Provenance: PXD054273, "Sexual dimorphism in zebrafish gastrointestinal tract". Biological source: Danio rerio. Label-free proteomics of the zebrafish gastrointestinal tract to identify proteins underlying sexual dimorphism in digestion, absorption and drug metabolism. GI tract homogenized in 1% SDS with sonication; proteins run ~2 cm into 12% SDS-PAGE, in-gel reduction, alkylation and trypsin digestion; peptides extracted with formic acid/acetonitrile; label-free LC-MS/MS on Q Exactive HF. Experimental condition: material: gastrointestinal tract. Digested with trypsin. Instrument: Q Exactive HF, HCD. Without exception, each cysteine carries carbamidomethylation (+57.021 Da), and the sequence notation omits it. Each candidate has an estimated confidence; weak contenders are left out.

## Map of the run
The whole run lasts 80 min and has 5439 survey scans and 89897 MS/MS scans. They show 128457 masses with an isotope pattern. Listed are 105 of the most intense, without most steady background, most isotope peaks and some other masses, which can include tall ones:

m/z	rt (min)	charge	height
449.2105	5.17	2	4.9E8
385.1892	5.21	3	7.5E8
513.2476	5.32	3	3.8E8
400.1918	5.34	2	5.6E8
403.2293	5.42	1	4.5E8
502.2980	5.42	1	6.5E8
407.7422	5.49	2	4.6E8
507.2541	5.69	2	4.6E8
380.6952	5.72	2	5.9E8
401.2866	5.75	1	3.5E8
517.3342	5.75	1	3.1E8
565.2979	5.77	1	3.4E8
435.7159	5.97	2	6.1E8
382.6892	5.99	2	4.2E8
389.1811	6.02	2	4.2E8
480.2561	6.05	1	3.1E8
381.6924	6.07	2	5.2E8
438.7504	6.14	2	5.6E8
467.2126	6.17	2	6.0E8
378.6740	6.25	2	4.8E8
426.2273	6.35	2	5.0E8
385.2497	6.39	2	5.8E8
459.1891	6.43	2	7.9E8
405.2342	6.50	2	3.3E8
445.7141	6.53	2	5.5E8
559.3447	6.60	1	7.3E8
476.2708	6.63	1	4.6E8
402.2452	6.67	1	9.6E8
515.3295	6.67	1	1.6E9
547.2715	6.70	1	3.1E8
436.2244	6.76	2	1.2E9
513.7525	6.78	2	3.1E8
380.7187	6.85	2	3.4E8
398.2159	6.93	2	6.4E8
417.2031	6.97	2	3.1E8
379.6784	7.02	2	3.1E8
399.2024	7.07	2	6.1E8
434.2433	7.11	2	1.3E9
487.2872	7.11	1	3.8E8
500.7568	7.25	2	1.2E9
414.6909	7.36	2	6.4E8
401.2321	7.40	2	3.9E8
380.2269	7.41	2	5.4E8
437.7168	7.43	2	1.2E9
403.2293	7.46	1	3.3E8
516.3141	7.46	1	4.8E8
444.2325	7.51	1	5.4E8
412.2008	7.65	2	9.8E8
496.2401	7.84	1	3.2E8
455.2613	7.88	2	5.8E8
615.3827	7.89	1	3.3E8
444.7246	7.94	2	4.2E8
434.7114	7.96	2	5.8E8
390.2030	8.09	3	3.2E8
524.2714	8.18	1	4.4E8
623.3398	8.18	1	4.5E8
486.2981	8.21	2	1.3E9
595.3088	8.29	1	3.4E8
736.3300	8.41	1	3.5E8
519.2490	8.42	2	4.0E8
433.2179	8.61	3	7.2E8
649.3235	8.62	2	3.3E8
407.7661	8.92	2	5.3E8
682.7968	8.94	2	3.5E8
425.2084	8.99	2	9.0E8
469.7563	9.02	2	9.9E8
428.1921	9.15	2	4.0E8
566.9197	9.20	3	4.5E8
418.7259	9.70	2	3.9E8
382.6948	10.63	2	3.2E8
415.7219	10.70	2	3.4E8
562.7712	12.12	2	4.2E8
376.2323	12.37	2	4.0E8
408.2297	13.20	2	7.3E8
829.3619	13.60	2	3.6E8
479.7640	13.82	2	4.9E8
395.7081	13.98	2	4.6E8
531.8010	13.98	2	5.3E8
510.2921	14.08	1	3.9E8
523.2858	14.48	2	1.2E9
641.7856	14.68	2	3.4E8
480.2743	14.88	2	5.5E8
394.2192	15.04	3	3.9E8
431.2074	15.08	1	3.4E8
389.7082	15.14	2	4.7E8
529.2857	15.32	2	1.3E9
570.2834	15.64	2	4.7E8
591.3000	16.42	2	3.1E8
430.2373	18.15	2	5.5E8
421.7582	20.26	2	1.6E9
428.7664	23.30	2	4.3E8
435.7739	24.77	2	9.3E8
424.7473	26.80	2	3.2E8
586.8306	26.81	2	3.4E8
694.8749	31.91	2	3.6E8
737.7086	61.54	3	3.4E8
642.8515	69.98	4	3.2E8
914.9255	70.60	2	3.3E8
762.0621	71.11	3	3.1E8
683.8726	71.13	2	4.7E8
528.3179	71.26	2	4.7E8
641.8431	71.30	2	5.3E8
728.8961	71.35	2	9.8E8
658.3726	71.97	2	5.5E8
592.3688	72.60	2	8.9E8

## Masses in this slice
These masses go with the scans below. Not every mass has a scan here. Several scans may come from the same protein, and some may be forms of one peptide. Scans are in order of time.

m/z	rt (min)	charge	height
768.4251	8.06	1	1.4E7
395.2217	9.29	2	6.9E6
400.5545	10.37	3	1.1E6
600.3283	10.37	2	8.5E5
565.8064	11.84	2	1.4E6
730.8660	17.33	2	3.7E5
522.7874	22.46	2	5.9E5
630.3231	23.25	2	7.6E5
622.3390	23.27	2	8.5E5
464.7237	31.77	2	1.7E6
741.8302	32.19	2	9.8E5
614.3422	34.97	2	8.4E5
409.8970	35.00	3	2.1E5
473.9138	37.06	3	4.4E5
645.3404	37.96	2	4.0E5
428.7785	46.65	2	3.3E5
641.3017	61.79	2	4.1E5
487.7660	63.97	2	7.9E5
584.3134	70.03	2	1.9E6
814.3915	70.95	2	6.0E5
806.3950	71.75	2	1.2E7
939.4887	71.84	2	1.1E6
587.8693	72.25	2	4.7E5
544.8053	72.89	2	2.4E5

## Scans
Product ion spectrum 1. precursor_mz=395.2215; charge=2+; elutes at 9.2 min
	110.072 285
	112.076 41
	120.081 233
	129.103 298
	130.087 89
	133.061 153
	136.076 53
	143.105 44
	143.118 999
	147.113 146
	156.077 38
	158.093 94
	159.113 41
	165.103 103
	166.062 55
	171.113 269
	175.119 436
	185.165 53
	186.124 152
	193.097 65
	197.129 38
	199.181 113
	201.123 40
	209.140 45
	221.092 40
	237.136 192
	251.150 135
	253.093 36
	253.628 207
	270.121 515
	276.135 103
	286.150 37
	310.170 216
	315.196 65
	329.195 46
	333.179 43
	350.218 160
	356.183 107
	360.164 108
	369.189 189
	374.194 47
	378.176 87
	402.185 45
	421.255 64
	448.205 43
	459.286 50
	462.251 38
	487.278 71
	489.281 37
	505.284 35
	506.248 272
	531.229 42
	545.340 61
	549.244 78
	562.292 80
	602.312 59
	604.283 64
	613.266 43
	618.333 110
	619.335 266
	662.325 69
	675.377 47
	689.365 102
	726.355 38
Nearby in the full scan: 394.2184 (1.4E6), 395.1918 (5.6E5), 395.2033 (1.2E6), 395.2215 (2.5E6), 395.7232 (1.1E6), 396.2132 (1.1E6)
Labelled peaks: 133.061 is y1; 270.121 is y2; 369.189 is y3; 506.248 is y4; 253.628 is y4^2+; 619.335 is y5; 310.170 is y5^2+; 171.113 is b2; 421.255 is b4; 329.195 is b6^2+; 253.093 is y2-NH3; 602.312 is y5-NH3; 143.118 is a2; 209.140 is internal-HV-CO; 237.136 is internal-HV; 251.150 is internal-IH; 350.218 is internal-IHV; 374.194 is internal-HVH; 487.278 is internal-IHVH; 110.072 is imm H
Best candidate: GIIHVHN
Estimated confidence: 0.95
Other possibilities: n/a

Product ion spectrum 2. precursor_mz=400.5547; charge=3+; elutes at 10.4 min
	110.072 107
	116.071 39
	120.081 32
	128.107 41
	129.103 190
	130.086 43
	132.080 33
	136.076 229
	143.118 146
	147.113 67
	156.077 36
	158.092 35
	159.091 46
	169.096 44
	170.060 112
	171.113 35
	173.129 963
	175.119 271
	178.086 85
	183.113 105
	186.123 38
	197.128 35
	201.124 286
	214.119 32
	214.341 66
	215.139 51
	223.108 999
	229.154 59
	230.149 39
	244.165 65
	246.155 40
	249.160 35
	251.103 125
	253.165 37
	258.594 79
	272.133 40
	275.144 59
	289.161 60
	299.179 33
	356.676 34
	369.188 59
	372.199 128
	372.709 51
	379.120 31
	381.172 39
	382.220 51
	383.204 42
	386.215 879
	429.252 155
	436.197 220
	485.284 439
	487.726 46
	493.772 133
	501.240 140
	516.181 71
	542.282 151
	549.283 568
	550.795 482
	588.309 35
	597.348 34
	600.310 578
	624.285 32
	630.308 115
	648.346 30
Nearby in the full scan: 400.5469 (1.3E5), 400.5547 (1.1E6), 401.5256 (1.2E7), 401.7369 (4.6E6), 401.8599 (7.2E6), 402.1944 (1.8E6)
Labelled peaks: 175.119 is y1; 246.155 is y2; 588.309 is y5; 372.709 is y6^2+; 429.252 is y7^2+; 493.772 is y8^2+; 550.795 is y9^2+; 214.119 is b2; 158.092 is y1-NH3; 542.282 is y9-NH3^2+; 186.123 is a2
Best candidate: VNEIRDQVAR
Estimated confidence: 0.99
Other possibilities: n/a

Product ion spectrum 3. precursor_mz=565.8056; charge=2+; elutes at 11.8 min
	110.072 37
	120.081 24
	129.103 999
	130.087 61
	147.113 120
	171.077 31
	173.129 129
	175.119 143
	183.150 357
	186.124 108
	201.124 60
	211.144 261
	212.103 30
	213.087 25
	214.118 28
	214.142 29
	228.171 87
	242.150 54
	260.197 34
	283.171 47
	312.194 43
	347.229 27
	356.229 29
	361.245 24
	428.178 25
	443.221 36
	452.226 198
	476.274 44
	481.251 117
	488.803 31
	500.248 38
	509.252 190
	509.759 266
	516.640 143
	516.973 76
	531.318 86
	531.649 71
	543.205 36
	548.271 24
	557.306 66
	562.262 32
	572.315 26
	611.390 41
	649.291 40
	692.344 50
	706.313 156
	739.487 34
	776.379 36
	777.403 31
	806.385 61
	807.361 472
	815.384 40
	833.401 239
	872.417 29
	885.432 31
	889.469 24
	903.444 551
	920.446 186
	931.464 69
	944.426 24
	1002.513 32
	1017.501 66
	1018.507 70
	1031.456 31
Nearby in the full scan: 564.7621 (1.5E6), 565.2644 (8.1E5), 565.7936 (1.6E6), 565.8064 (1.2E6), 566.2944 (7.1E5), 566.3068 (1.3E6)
Labelled peaks: 147.113 is y1; 361.245 is y3; 476.274 is y4; 692.344 is y6; 806.385 is y7; 903.444 is y8; 452.226 is y8^2+; 1002.513 is y9; 228.171 is b2; 129.103 is y1-H2O; 130.087 is y1-NH3; 885.432 is y8-H2O; 443.221 is y8-H2O^2+; 211.144 is b2-NH3; 428.178 is internal-PNTD; 543.205 is internal-PNTDD
Best candidate: KVPNTDDLTK
Estimated confidence: 0.98
Other possibilities: n/a

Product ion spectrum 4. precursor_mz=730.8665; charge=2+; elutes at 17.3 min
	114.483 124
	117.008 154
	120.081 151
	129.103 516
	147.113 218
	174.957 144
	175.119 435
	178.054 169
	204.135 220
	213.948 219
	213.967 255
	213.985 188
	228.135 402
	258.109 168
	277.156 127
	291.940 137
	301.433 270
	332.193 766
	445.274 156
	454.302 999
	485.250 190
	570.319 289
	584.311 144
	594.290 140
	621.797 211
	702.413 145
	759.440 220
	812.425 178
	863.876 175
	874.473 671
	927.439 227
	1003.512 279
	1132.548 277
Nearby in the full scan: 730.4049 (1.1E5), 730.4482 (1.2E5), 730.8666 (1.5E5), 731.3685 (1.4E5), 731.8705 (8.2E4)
Labelled peaks: 175.119 is y1; 702.413 is y6; 874.473 is y8; 1003.512 is y9; 1132.548 is y10
Best candidate: KAEEEGDDSLLVR
Estimated confidence: 0.90
Other possibilities: n/a

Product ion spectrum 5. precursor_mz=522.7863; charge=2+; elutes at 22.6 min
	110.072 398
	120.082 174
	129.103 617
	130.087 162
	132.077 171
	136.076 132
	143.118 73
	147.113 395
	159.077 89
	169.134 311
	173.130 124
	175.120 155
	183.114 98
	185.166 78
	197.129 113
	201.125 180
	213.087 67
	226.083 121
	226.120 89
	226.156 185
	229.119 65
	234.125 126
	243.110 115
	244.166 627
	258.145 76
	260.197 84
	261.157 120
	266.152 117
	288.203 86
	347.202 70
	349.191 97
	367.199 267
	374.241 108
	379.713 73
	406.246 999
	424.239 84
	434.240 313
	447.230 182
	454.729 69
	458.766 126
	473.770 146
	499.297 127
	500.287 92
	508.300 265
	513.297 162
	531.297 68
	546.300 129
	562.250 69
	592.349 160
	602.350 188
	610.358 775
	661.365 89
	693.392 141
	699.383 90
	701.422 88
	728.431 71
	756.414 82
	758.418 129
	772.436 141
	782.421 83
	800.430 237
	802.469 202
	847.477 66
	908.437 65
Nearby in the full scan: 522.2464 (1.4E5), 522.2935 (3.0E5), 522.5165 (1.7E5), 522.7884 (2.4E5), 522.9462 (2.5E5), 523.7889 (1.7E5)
Labelled peaks: 147.113 is y1; 261.157 is y2; 374.241 is y3; 244.166 is y4^2+; 602.350 is y5; 701.422 is y6; 802.469 is y7; 243.110 is b2; 129.103 is y1-H2O; 130.087 is y1-NH3; 226.083 is b2-NH3
Best candidate: NQTVDILNK
Estimated confidence: 0.98
Other possibilities: n/a

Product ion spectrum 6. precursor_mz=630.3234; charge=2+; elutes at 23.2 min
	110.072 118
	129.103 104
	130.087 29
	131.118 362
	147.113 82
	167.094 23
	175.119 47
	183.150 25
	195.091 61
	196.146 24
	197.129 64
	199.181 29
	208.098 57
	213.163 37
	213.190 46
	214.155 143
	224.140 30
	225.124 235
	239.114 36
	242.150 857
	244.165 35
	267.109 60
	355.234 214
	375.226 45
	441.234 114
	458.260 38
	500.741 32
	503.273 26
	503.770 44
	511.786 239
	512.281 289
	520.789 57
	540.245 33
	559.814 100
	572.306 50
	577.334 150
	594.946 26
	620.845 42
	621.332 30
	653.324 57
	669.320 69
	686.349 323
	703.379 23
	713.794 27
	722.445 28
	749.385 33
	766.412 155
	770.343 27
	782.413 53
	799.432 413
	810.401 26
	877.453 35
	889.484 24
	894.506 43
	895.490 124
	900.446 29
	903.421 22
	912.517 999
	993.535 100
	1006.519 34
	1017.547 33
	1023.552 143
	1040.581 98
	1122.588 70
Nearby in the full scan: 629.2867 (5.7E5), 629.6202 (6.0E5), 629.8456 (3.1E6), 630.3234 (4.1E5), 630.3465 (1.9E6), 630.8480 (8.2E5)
Labelled peaks: 175.119 is y1; 993.535 is y8; 1122.588 is y9; 267.109 is b2; 239.114 is a2; 110.072 is imm H
Best candidate: HENTDVIYIR
Estimated confidence: 0.90
Other possibilities: n/a

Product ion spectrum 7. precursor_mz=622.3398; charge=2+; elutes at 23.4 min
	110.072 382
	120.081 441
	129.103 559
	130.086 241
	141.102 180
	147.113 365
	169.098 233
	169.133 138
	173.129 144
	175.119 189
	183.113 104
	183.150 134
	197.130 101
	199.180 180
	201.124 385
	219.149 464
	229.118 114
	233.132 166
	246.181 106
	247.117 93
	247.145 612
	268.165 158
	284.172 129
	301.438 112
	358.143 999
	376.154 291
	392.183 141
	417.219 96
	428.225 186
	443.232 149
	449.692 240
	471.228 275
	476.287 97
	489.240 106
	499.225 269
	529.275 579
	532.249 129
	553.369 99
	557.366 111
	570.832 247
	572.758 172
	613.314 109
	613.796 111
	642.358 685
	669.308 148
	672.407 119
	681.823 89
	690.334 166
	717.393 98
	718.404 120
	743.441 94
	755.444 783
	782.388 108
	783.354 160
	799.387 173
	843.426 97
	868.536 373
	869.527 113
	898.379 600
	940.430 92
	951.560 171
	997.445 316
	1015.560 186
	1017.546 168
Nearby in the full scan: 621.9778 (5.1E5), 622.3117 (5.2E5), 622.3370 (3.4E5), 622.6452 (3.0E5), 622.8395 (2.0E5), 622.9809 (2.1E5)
Labelled peaks: 147.113 is y1; 284.172 is y2; 428.225 is y4; 529.275 is y5; 642.358 is y6; 755.444 is y7; 868.536 is y8; 1015.560 is y9; 229.118 is b2; 376.154 is b3; 489.240 is b4; 129.103 is y1-H2O; 130.086 is y1-NH3; 951.560 is y9-CH4SO; 358.143 is b3-H2O; 471.228 is b4-H2O; 201.124 is a2; 110.072 is imm H
Best candidate: EVM[Oxidation]ILITGSHK
Estimated confidence: 0.99
Other possibilities: n/a

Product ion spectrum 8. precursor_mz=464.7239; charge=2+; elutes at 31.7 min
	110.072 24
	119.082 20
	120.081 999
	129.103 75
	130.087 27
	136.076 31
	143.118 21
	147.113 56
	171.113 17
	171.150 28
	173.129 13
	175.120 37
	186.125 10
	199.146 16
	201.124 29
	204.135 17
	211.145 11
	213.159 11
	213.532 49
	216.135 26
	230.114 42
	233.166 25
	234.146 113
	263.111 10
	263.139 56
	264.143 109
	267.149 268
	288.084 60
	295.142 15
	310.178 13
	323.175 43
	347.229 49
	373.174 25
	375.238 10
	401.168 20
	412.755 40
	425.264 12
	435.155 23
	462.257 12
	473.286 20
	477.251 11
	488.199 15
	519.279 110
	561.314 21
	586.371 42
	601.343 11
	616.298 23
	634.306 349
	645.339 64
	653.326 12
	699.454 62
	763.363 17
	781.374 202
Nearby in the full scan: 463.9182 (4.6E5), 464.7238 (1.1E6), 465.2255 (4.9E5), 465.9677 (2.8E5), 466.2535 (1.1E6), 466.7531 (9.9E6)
Labelled peaks: 147.113 is y1; 234.146 is y2; 347.229 is y3; 462.257 is y4; 519.279 is y5; 634.306 is y6; 781.374 is y7; 295.142 is b2; 129.103 is y1-H2O; 130.087 is y1-NH3; 216.135 is y2-H2O; 616.298 is y6-H2O; 763.363 is y7-H2O; 267.149 is a2; 173.129 is internal-LS-CO; 201.124 is internal-LS; 288.084 is internal-DGD; 373.174 is internal-GDLS; 401.168 is internal-DGDL; 435.155 is internal-FDGD; 120.081 is imm F
Best candidate: FFDGDLSK
Estimated confidence: 0.99
Other possibilities: n/a

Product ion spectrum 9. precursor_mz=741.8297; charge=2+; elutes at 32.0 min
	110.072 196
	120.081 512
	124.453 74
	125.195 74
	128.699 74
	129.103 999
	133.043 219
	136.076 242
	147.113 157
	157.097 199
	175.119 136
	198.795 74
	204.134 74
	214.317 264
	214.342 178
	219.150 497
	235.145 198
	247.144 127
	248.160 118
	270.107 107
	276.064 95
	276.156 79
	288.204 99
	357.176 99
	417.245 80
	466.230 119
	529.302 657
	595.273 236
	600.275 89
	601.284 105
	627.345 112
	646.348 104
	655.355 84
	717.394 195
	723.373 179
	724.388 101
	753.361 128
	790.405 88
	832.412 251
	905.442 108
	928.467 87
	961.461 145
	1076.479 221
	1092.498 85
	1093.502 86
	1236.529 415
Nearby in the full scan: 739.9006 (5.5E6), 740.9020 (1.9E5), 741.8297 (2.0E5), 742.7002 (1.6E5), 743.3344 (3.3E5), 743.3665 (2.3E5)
Labelled peaks: 175.119 is y1; 288.204 is y2; 417.245 is y3; 646.348 is y5; 717.394 is y6; 832.412 is y7; 961.461 is y8; 1076.479 is y9; 1236.529 is y10; 247.144 is b2; 219.150 is a2; 120.081 is imm F; 133.043 is imm C(cam)
Best candidate: FVCDEDATQELR
Estimated confidence: 0.99
Other possibilities: n/a

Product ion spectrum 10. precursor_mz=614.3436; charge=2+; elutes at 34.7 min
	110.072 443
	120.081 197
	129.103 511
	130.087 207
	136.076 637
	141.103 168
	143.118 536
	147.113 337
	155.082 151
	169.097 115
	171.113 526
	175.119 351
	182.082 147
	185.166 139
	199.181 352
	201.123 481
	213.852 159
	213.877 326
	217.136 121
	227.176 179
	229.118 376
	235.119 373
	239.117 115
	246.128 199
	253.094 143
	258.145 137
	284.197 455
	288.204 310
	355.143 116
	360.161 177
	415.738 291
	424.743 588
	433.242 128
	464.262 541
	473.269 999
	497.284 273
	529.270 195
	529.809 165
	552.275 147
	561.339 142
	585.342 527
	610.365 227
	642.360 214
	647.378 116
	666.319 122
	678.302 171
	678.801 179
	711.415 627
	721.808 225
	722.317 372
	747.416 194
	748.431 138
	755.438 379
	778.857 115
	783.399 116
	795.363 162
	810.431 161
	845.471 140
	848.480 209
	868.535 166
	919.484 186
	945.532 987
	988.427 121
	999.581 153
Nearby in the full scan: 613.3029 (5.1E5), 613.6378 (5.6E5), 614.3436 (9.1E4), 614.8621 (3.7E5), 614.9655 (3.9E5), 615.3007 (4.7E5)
Compared with scan 7, this peptide measures about 15.99 Da lighter. Recurring here: scan 7's b2, y1, y5, y6, y7 and y8. Shifted by that mass: that scan's b3 to 360.161, y9 to 999.581.
Labelled peaks: 147.113 is y1; 529.270 is y5; 642.360 is y6; 755.438 is y7; 868.535 is y8; 999.581 is y9; 229.118 is b2; 360.161 is b3; 129.103 is y1-H2O; 130.087 is y1-NH3; 201.123 is a2; 110.072 is imm H
Best candidate: EVMILITGSHK
Estimated confidence: 0.99
Other possibilities: n/a
Probable co-eluting peptide: HDLSVNEEGSQTISAQK/3 at m/z 614.97, with 253.094 is b2; 433.242 is y4; 552.275 is b5; 647.378 is y6; 666.319 is b6; 795.363 is b7; 919.484 is y9

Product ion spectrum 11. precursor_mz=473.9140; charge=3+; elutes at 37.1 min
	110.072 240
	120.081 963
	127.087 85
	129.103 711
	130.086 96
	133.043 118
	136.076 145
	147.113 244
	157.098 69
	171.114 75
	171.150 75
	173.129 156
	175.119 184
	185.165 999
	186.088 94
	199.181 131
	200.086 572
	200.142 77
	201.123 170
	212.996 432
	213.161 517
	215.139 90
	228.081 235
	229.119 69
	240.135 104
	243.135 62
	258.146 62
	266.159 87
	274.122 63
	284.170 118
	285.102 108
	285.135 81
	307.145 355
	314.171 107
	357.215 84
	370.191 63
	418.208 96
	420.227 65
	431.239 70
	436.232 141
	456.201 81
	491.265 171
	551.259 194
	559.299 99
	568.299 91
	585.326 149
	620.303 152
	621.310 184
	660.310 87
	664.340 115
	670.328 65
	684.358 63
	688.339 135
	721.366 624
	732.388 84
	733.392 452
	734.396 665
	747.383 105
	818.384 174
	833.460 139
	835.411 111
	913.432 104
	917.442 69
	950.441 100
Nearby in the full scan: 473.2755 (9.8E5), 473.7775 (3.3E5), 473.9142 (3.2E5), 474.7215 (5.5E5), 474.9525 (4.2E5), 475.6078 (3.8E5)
Labelled peaks: 147.113 is y1; 284.170 is y2; 431.239 is y3; 559.299 is y4; 688.339 is y5; 835.411 is y6; 418.208 is y6^2+; 950.441 is y7; 258.146 is b2; 357.215 is b3; 585.326 is b5; 732.388 is b6; 129.103 is y1-H2O; 130.086 is y1-NH3; 266.159 is y2-H2O; 670.328 is y5-H2O; 818.384 is y6-NH3; 240.135 is b2-H2O; 568.299 is b5-NH3; 110.072 is imm H; 120.081 is imm F
Best candidate: KEVLDFEQFHK
Estimated confidence: 0.99
Other possibilities: n/a

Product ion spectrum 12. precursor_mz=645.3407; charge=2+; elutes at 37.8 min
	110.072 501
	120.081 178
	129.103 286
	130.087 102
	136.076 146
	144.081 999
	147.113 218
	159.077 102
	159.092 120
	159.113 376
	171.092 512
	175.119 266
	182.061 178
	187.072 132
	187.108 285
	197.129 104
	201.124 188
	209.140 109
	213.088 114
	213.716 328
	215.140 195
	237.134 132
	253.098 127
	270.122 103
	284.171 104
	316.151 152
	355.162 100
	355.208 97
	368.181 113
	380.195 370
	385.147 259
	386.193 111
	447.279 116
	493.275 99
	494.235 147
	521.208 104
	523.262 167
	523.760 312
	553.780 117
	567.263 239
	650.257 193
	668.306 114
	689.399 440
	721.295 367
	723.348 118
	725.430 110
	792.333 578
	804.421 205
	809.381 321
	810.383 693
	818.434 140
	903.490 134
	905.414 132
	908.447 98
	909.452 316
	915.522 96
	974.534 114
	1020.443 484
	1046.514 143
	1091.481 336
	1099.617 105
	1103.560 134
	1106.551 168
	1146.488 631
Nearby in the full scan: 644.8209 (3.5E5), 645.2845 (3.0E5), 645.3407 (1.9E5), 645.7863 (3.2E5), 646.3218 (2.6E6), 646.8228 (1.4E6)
Labelled peaks: 147.113 is y1; 493.275 is y4; 689.399 is y6; 804.421 is y7; 903.490 is y8; 974.534 is y9; 1103.560 is y10; 187.108 is b2; 316.151 is b3; 129.103 is y1-H2O; 130.087 is y1-NH3; 201.124 is y2-NH3; 159.113 is a2; 120.081 is imm F
Best candidate: SVEAVDPVFQAK
Estimated confidence: 0.99
Other possibilities: n/a

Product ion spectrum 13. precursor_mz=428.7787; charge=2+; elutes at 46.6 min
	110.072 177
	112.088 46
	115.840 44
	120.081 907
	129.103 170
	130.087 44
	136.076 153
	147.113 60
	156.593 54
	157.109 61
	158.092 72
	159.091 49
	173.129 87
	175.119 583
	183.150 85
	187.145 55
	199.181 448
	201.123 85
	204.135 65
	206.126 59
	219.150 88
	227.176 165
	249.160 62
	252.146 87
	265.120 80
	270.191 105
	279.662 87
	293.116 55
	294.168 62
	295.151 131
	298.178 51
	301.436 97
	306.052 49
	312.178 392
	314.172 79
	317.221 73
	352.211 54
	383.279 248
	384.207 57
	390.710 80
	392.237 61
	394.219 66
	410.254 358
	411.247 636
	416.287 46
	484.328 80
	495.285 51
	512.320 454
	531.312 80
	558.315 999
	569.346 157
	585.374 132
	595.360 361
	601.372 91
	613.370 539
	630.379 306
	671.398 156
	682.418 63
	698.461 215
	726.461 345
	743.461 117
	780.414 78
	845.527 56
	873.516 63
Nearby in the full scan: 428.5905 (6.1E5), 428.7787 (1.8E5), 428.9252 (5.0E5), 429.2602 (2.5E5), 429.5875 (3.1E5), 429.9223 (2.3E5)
Labelled peaks: 147.113 is y1; 204.135 is y2; 317.221 is y3; 416.287 is y4; 531.312 is y5; 630.379 is y6; 743.461 is y7; 227.176 is b2; 129.103 is y1-H2O; 130.087 is y1-NH3; 199.181 is a2
Best candidate: LLVDVIGK
Estimated confidence: 0.90
Other possibilities: n/a

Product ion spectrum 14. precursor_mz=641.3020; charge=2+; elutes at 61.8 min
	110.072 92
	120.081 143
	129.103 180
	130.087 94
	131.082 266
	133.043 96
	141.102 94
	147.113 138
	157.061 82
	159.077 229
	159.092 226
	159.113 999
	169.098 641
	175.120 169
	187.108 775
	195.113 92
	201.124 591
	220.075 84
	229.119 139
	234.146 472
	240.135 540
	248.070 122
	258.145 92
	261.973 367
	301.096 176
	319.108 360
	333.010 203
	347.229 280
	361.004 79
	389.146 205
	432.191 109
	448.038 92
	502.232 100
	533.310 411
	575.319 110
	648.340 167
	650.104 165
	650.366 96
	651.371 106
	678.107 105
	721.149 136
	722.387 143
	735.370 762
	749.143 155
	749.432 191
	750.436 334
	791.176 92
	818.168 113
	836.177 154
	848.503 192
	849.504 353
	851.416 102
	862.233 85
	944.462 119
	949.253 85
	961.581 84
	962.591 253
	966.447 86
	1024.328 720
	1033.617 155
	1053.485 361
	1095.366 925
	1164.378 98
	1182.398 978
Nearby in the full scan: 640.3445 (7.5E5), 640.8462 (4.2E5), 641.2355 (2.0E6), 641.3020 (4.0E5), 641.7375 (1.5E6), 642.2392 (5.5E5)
Labelled peaks: 175.120 is y1; 575.319 is y5; 722.387 is y6; 851.416 is y7; 966.447 is y8; 1053.485 is y9; 229.119 is b2; 201.124 is a2; 120.081 is imm F
Best candidate: DISDEFSEAIR
Estimated confidence: 0.90
Other possibilities: n/a

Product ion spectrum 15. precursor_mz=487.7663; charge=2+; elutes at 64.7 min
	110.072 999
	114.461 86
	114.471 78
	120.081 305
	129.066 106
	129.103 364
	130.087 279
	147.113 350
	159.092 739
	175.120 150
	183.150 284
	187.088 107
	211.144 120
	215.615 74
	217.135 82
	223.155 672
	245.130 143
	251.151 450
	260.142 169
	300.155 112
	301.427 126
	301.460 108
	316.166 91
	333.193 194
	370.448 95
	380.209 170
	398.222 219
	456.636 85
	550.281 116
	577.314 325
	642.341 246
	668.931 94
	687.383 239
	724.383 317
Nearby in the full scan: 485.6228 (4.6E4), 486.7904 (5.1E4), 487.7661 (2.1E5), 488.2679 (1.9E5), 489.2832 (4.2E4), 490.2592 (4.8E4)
Labelled peaks: 147.113 is y1; 333.193 is y2; 577.314 is y4; 724.383 is y5; 251.151 is b2; 398.222 is b3; 642.341 is b5; 129.103 is y1-H2O; 130.087 is y1-NH3; 316.166 is y2-NH3; 380.209 is b3-H2O; 223.155 is a2; 217.135 is internal-FP-CO; 245.130 is internal-FP; 110.072 is imm H; 120.081 is imm F; 159.092 is imm W
Best candidate: HIFPFWK
Estimated confidence: 0.90
Other possibilities: n/a

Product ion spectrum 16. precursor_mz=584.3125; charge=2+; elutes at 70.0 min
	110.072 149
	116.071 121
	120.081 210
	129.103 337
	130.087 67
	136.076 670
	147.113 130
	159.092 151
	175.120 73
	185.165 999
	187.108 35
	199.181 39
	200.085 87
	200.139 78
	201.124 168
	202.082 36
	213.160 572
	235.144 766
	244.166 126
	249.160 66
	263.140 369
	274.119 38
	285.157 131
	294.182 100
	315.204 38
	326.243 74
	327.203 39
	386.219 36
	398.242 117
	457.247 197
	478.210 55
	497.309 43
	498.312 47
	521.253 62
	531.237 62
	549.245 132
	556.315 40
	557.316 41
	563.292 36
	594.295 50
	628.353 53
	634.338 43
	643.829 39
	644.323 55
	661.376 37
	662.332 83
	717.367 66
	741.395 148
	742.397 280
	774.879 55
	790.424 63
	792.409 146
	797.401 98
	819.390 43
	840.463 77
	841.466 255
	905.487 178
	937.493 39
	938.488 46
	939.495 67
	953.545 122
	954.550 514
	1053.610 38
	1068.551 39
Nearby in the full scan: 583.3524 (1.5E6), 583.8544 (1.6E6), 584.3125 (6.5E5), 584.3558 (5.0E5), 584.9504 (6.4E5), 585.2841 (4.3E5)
Labelled peaks: 116.071 is y1; 244.166 is y2; 315.204 is y3; 792.409 is y7; 905.487 is y8; 1068.551 is y9; 263.140 is b2; 717.367 is y6-H2O; 235.144 is a2; 386.219 is internal-WAK; 478.210 is internal-GSFW; 120.081 is imm F; 136.076 is imm Y; 159.092 is imm W
Best candidate: VYLGSFWAKP
Estimated confidence: 0.80
Other possibilities: n/a

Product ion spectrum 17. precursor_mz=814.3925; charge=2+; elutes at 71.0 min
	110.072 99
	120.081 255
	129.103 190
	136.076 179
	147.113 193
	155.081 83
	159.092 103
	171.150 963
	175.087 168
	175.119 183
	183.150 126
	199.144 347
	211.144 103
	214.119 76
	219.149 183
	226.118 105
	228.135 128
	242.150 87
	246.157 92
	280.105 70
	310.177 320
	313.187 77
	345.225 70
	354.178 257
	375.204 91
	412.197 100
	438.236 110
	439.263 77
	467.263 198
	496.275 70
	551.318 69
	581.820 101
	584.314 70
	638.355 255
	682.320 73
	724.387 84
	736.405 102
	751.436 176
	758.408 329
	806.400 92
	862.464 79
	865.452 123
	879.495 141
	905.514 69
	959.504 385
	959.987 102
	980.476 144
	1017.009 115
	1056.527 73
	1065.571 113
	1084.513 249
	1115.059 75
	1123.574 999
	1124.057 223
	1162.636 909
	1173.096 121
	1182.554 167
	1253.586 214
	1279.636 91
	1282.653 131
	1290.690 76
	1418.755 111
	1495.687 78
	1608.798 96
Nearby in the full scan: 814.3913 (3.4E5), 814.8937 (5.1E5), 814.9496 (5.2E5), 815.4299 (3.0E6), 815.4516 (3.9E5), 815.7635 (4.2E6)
Labelled peaks: 175.119 is y1; 246.157 is y2; 345.225 is y3; 736.405 is y6; 865.452 is y7; 980.476 is y8; 1182.554 is y9; 1253.586 is y10; 375.204 is b3; 682.320 is y11-H2O^2+; 219.149 is a2; 120.081 is imm F; 136.076 is imm Y; 159.092 is imm W
Best candidate: FVQAW[Oxidation]DELYDVAR
Estimated confidence: 0.75
Other possibilities: n/a

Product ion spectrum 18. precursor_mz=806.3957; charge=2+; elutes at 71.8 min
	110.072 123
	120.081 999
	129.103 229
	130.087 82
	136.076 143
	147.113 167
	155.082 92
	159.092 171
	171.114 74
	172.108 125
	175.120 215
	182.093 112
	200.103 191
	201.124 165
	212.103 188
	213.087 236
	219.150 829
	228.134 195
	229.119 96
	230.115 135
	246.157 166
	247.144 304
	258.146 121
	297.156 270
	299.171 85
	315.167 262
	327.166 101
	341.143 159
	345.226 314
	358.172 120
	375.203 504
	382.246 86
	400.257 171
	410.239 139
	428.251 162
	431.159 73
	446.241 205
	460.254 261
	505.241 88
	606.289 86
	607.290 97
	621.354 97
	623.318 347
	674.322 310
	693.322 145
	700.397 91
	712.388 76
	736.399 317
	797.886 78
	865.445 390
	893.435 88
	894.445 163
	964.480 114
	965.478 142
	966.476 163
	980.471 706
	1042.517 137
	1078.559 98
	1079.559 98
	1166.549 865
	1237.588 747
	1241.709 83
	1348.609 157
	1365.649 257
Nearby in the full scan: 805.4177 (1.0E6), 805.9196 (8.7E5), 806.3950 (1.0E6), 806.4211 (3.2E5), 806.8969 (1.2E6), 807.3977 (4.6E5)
Labelled peaks: 175.120 is y1; 246.157 is y2; 345.226 is y3; 460.254 is y4; 623.318 is y5; 736.399 is y6; 865.445 is y7; 980.471 is y8; 1166.549 is y9; 1237.588 is y10; 1365.649 is y11; 247.144 is b2; 375.203 is b3; 446.241 is b4; 606.289 is y5-NH3; 674.322 is y11-H2O^2+; 219.150 is a2; 797.886 is precursor-NH3^2+; 171.114 is internal-VA; 172.108 is internal-QA-CO; 200.103 is internal-QA; 228.134 is internal-VQ; 299.171 is internal-VQA; 431.159 is internal-WDE; 120.081 is imm F; 136.076 is imm Y; 159.092 is imm W
Best candidate: FVQAWDELYDVAR
Estimated confidence: 0.99
Other possibilities: n/a

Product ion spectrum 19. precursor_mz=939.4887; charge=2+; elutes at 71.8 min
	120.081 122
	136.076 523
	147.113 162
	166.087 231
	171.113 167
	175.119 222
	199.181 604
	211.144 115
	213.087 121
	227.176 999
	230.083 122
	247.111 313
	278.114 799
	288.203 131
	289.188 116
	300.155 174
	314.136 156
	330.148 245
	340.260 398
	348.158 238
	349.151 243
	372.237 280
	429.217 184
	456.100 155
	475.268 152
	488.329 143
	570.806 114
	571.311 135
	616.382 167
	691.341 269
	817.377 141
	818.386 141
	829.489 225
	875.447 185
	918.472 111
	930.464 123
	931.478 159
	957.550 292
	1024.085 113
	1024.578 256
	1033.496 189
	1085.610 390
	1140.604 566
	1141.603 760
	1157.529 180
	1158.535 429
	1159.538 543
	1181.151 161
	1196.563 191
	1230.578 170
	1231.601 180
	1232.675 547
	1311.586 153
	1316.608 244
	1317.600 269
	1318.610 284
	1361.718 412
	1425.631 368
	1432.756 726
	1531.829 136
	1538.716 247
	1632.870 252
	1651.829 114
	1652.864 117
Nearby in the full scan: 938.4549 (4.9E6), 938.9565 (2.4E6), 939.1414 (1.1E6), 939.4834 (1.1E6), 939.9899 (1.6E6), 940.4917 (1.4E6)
Labelled peaks: 147.113 is y1; 289.188 is y3; 475.268 is y4; 691.341 is y6; 918.472 is y8; 1033.496 is y9; 1196.563 is y10; 1311.586 is y11; 1425.631 is y12; 1538.716 is y13; 227.176 is b2; 340.260 is b3; 199.181 is a2; 136.076 is imm Y
Best candidate: LIILNDYDQVSEWAAK
Estimated confidence: 0.99
Other possibilities: n/a

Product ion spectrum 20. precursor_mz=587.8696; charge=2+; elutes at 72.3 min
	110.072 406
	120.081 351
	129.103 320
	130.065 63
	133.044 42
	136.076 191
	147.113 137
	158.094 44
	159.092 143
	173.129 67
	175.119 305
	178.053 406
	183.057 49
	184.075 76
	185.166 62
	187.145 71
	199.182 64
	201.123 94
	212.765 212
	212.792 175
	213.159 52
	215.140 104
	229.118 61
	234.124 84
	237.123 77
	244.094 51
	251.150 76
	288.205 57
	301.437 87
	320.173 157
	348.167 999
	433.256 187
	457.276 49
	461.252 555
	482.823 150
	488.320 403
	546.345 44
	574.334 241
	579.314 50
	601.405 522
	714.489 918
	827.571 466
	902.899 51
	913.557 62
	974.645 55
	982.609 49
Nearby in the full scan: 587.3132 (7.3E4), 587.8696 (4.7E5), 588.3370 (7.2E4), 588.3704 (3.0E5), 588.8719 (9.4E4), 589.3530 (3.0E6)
Labelled peaks: 175.119 is y1; 288.205 is y2; 488.320 is y4; 601.405 is y5; 714.489 is y6; 827.571 is y7; 482.823 is y8^2+; 348.167 is b3; 461.252 is b4; 574.334 is b5; 158.094 is y1-NH3; 982.609 is b9-H2O; 320.173 is a3; 433.256 is a4; 546.345 is a5; 173.129 is internal-TV-CO; 185.166 is internal-VL-CO; 187.145 is internal-IT-CO; 201.123 is internal-TV; 213.159 is internal-VL; 215.140 is internal-IT; 251.150 is internal-HL; 110.072 is imm H
Best candidate: [Gln->pyro-Glu]-QVHLLITVLR
Estimated confidence: 0.99
Other possibilities: n/a

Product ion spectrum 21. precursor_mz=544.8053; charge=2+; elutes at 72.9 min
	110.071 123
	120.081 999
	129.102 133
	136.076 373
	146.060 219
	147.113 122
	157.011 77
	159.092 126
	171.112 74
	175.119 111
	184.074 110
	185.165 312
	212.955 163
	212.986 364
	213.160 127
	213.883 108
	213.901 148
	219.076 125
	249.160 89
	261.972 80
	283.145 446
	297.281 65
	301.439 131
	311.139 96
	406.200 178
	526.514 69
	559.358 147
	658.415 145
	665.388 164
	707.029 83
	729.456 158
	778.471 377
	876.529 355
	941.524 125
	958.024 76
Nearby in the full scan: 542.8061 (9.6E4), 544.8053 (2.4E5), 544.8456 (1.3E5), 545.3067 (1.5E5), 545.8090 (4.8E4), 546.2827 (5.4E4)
Labelled peaks: 147.113 is y1; 665.388 is y5; 778.471 is y6; 311.139 is b2; 129.102 is y1-H2O; 283.145 is a2; 406.200 is internal-LYE; 120.081 is imm F; 136.076 is imm Y
Best candidate: FYLYELLK
Estimated confidence: 0.95
Other possibilities: n/a

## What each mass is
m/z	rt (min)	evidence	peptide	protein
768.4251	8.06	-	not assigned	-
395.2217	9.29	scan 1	GIIHVHN	gnpda1
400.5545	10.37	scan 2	VNEIRDQVAR	cyp27a2
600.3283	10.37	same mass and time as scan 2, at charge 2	VNEIRDQVAR	cyp27a2
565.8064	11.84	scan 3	KVPNTDDLTK	cyp27a2
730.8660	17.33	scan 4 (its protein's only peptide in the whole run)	KAEEEGDDSLLVR	nexn (rests on one peptide)
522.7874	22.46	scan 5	NQTVDILNK	tspan15
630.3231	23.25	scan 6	HENTDVIYIR	tspan15
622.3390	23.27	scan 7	EVM[Oxidation]ILITGSHK	gnpda1
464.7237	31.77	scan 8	FFDGDLSK	gnpda1
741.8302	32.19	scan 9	FVCDEDATQELR	gnpda1
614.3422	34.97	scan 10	EVMILITGSHK	gnpda1
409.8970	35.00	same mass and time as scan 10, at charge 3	EVMILITGSHK	gnpda1
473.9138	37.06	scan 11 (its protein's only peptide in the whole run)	KEVLDFEQFHK	meak7 (rests on one peptide)
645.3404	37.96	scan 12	SVEAVDPVFQAK	psmd14
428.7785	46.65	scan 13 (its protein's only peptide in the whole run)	LLVDVIGK	acmsd (rests on one peptide)
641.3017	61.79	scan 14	DISDEFSEAIR	ehd4
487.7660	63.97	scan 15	HIFPFWK	cyp27a2
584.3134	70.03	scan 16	VYLGSFWAKP (uncertain)	ehd4, if the peptide is right
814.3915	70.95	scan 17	FVQAW[Oxidation]DELYDVAR (uncertain)	cyp27a2, if the peptide is right
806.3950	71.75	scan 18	FVQAWDELYDVAR	cyp27a2
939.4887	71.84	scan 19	LIILNDYDQVSEWAAK	gnpda1
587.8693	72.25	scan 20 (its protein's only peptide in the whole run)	[Gln->pyro-Glu]-QVHLLITVLR	pex11b (rests on one peptide)
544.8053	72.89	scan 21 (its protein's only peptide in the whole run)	FYLYELLK	csnk2a2a (rests on one peptide)

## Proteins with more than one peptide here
- Scans 1, 7, 8, 9, 10 and 19: 5 peptides of Glucosamine-6-phosphate isomerase 1 isoform X1 (gnpda1, A0AC58H6B4). These scans cover residues 3-18, 173-180, 198-208, 237-248 and 257-263 of its 269 residues.
- Scans 2, 3, 15 and 18: 4 peptides of Sterol 26-hydroxylase, mitochondrial (cyp27a2, A0AC58JTG1). These scans cover residues 310-316, 318-330, 337-346 and 417-426 of its 573 residues. Scan 17 may belong here too.
- Scans 5 and 6: 2 peptides of Tetraspanin (tspan15, Q568D1). These scans cover residues 114-122 and 204-213 of its 296 residues.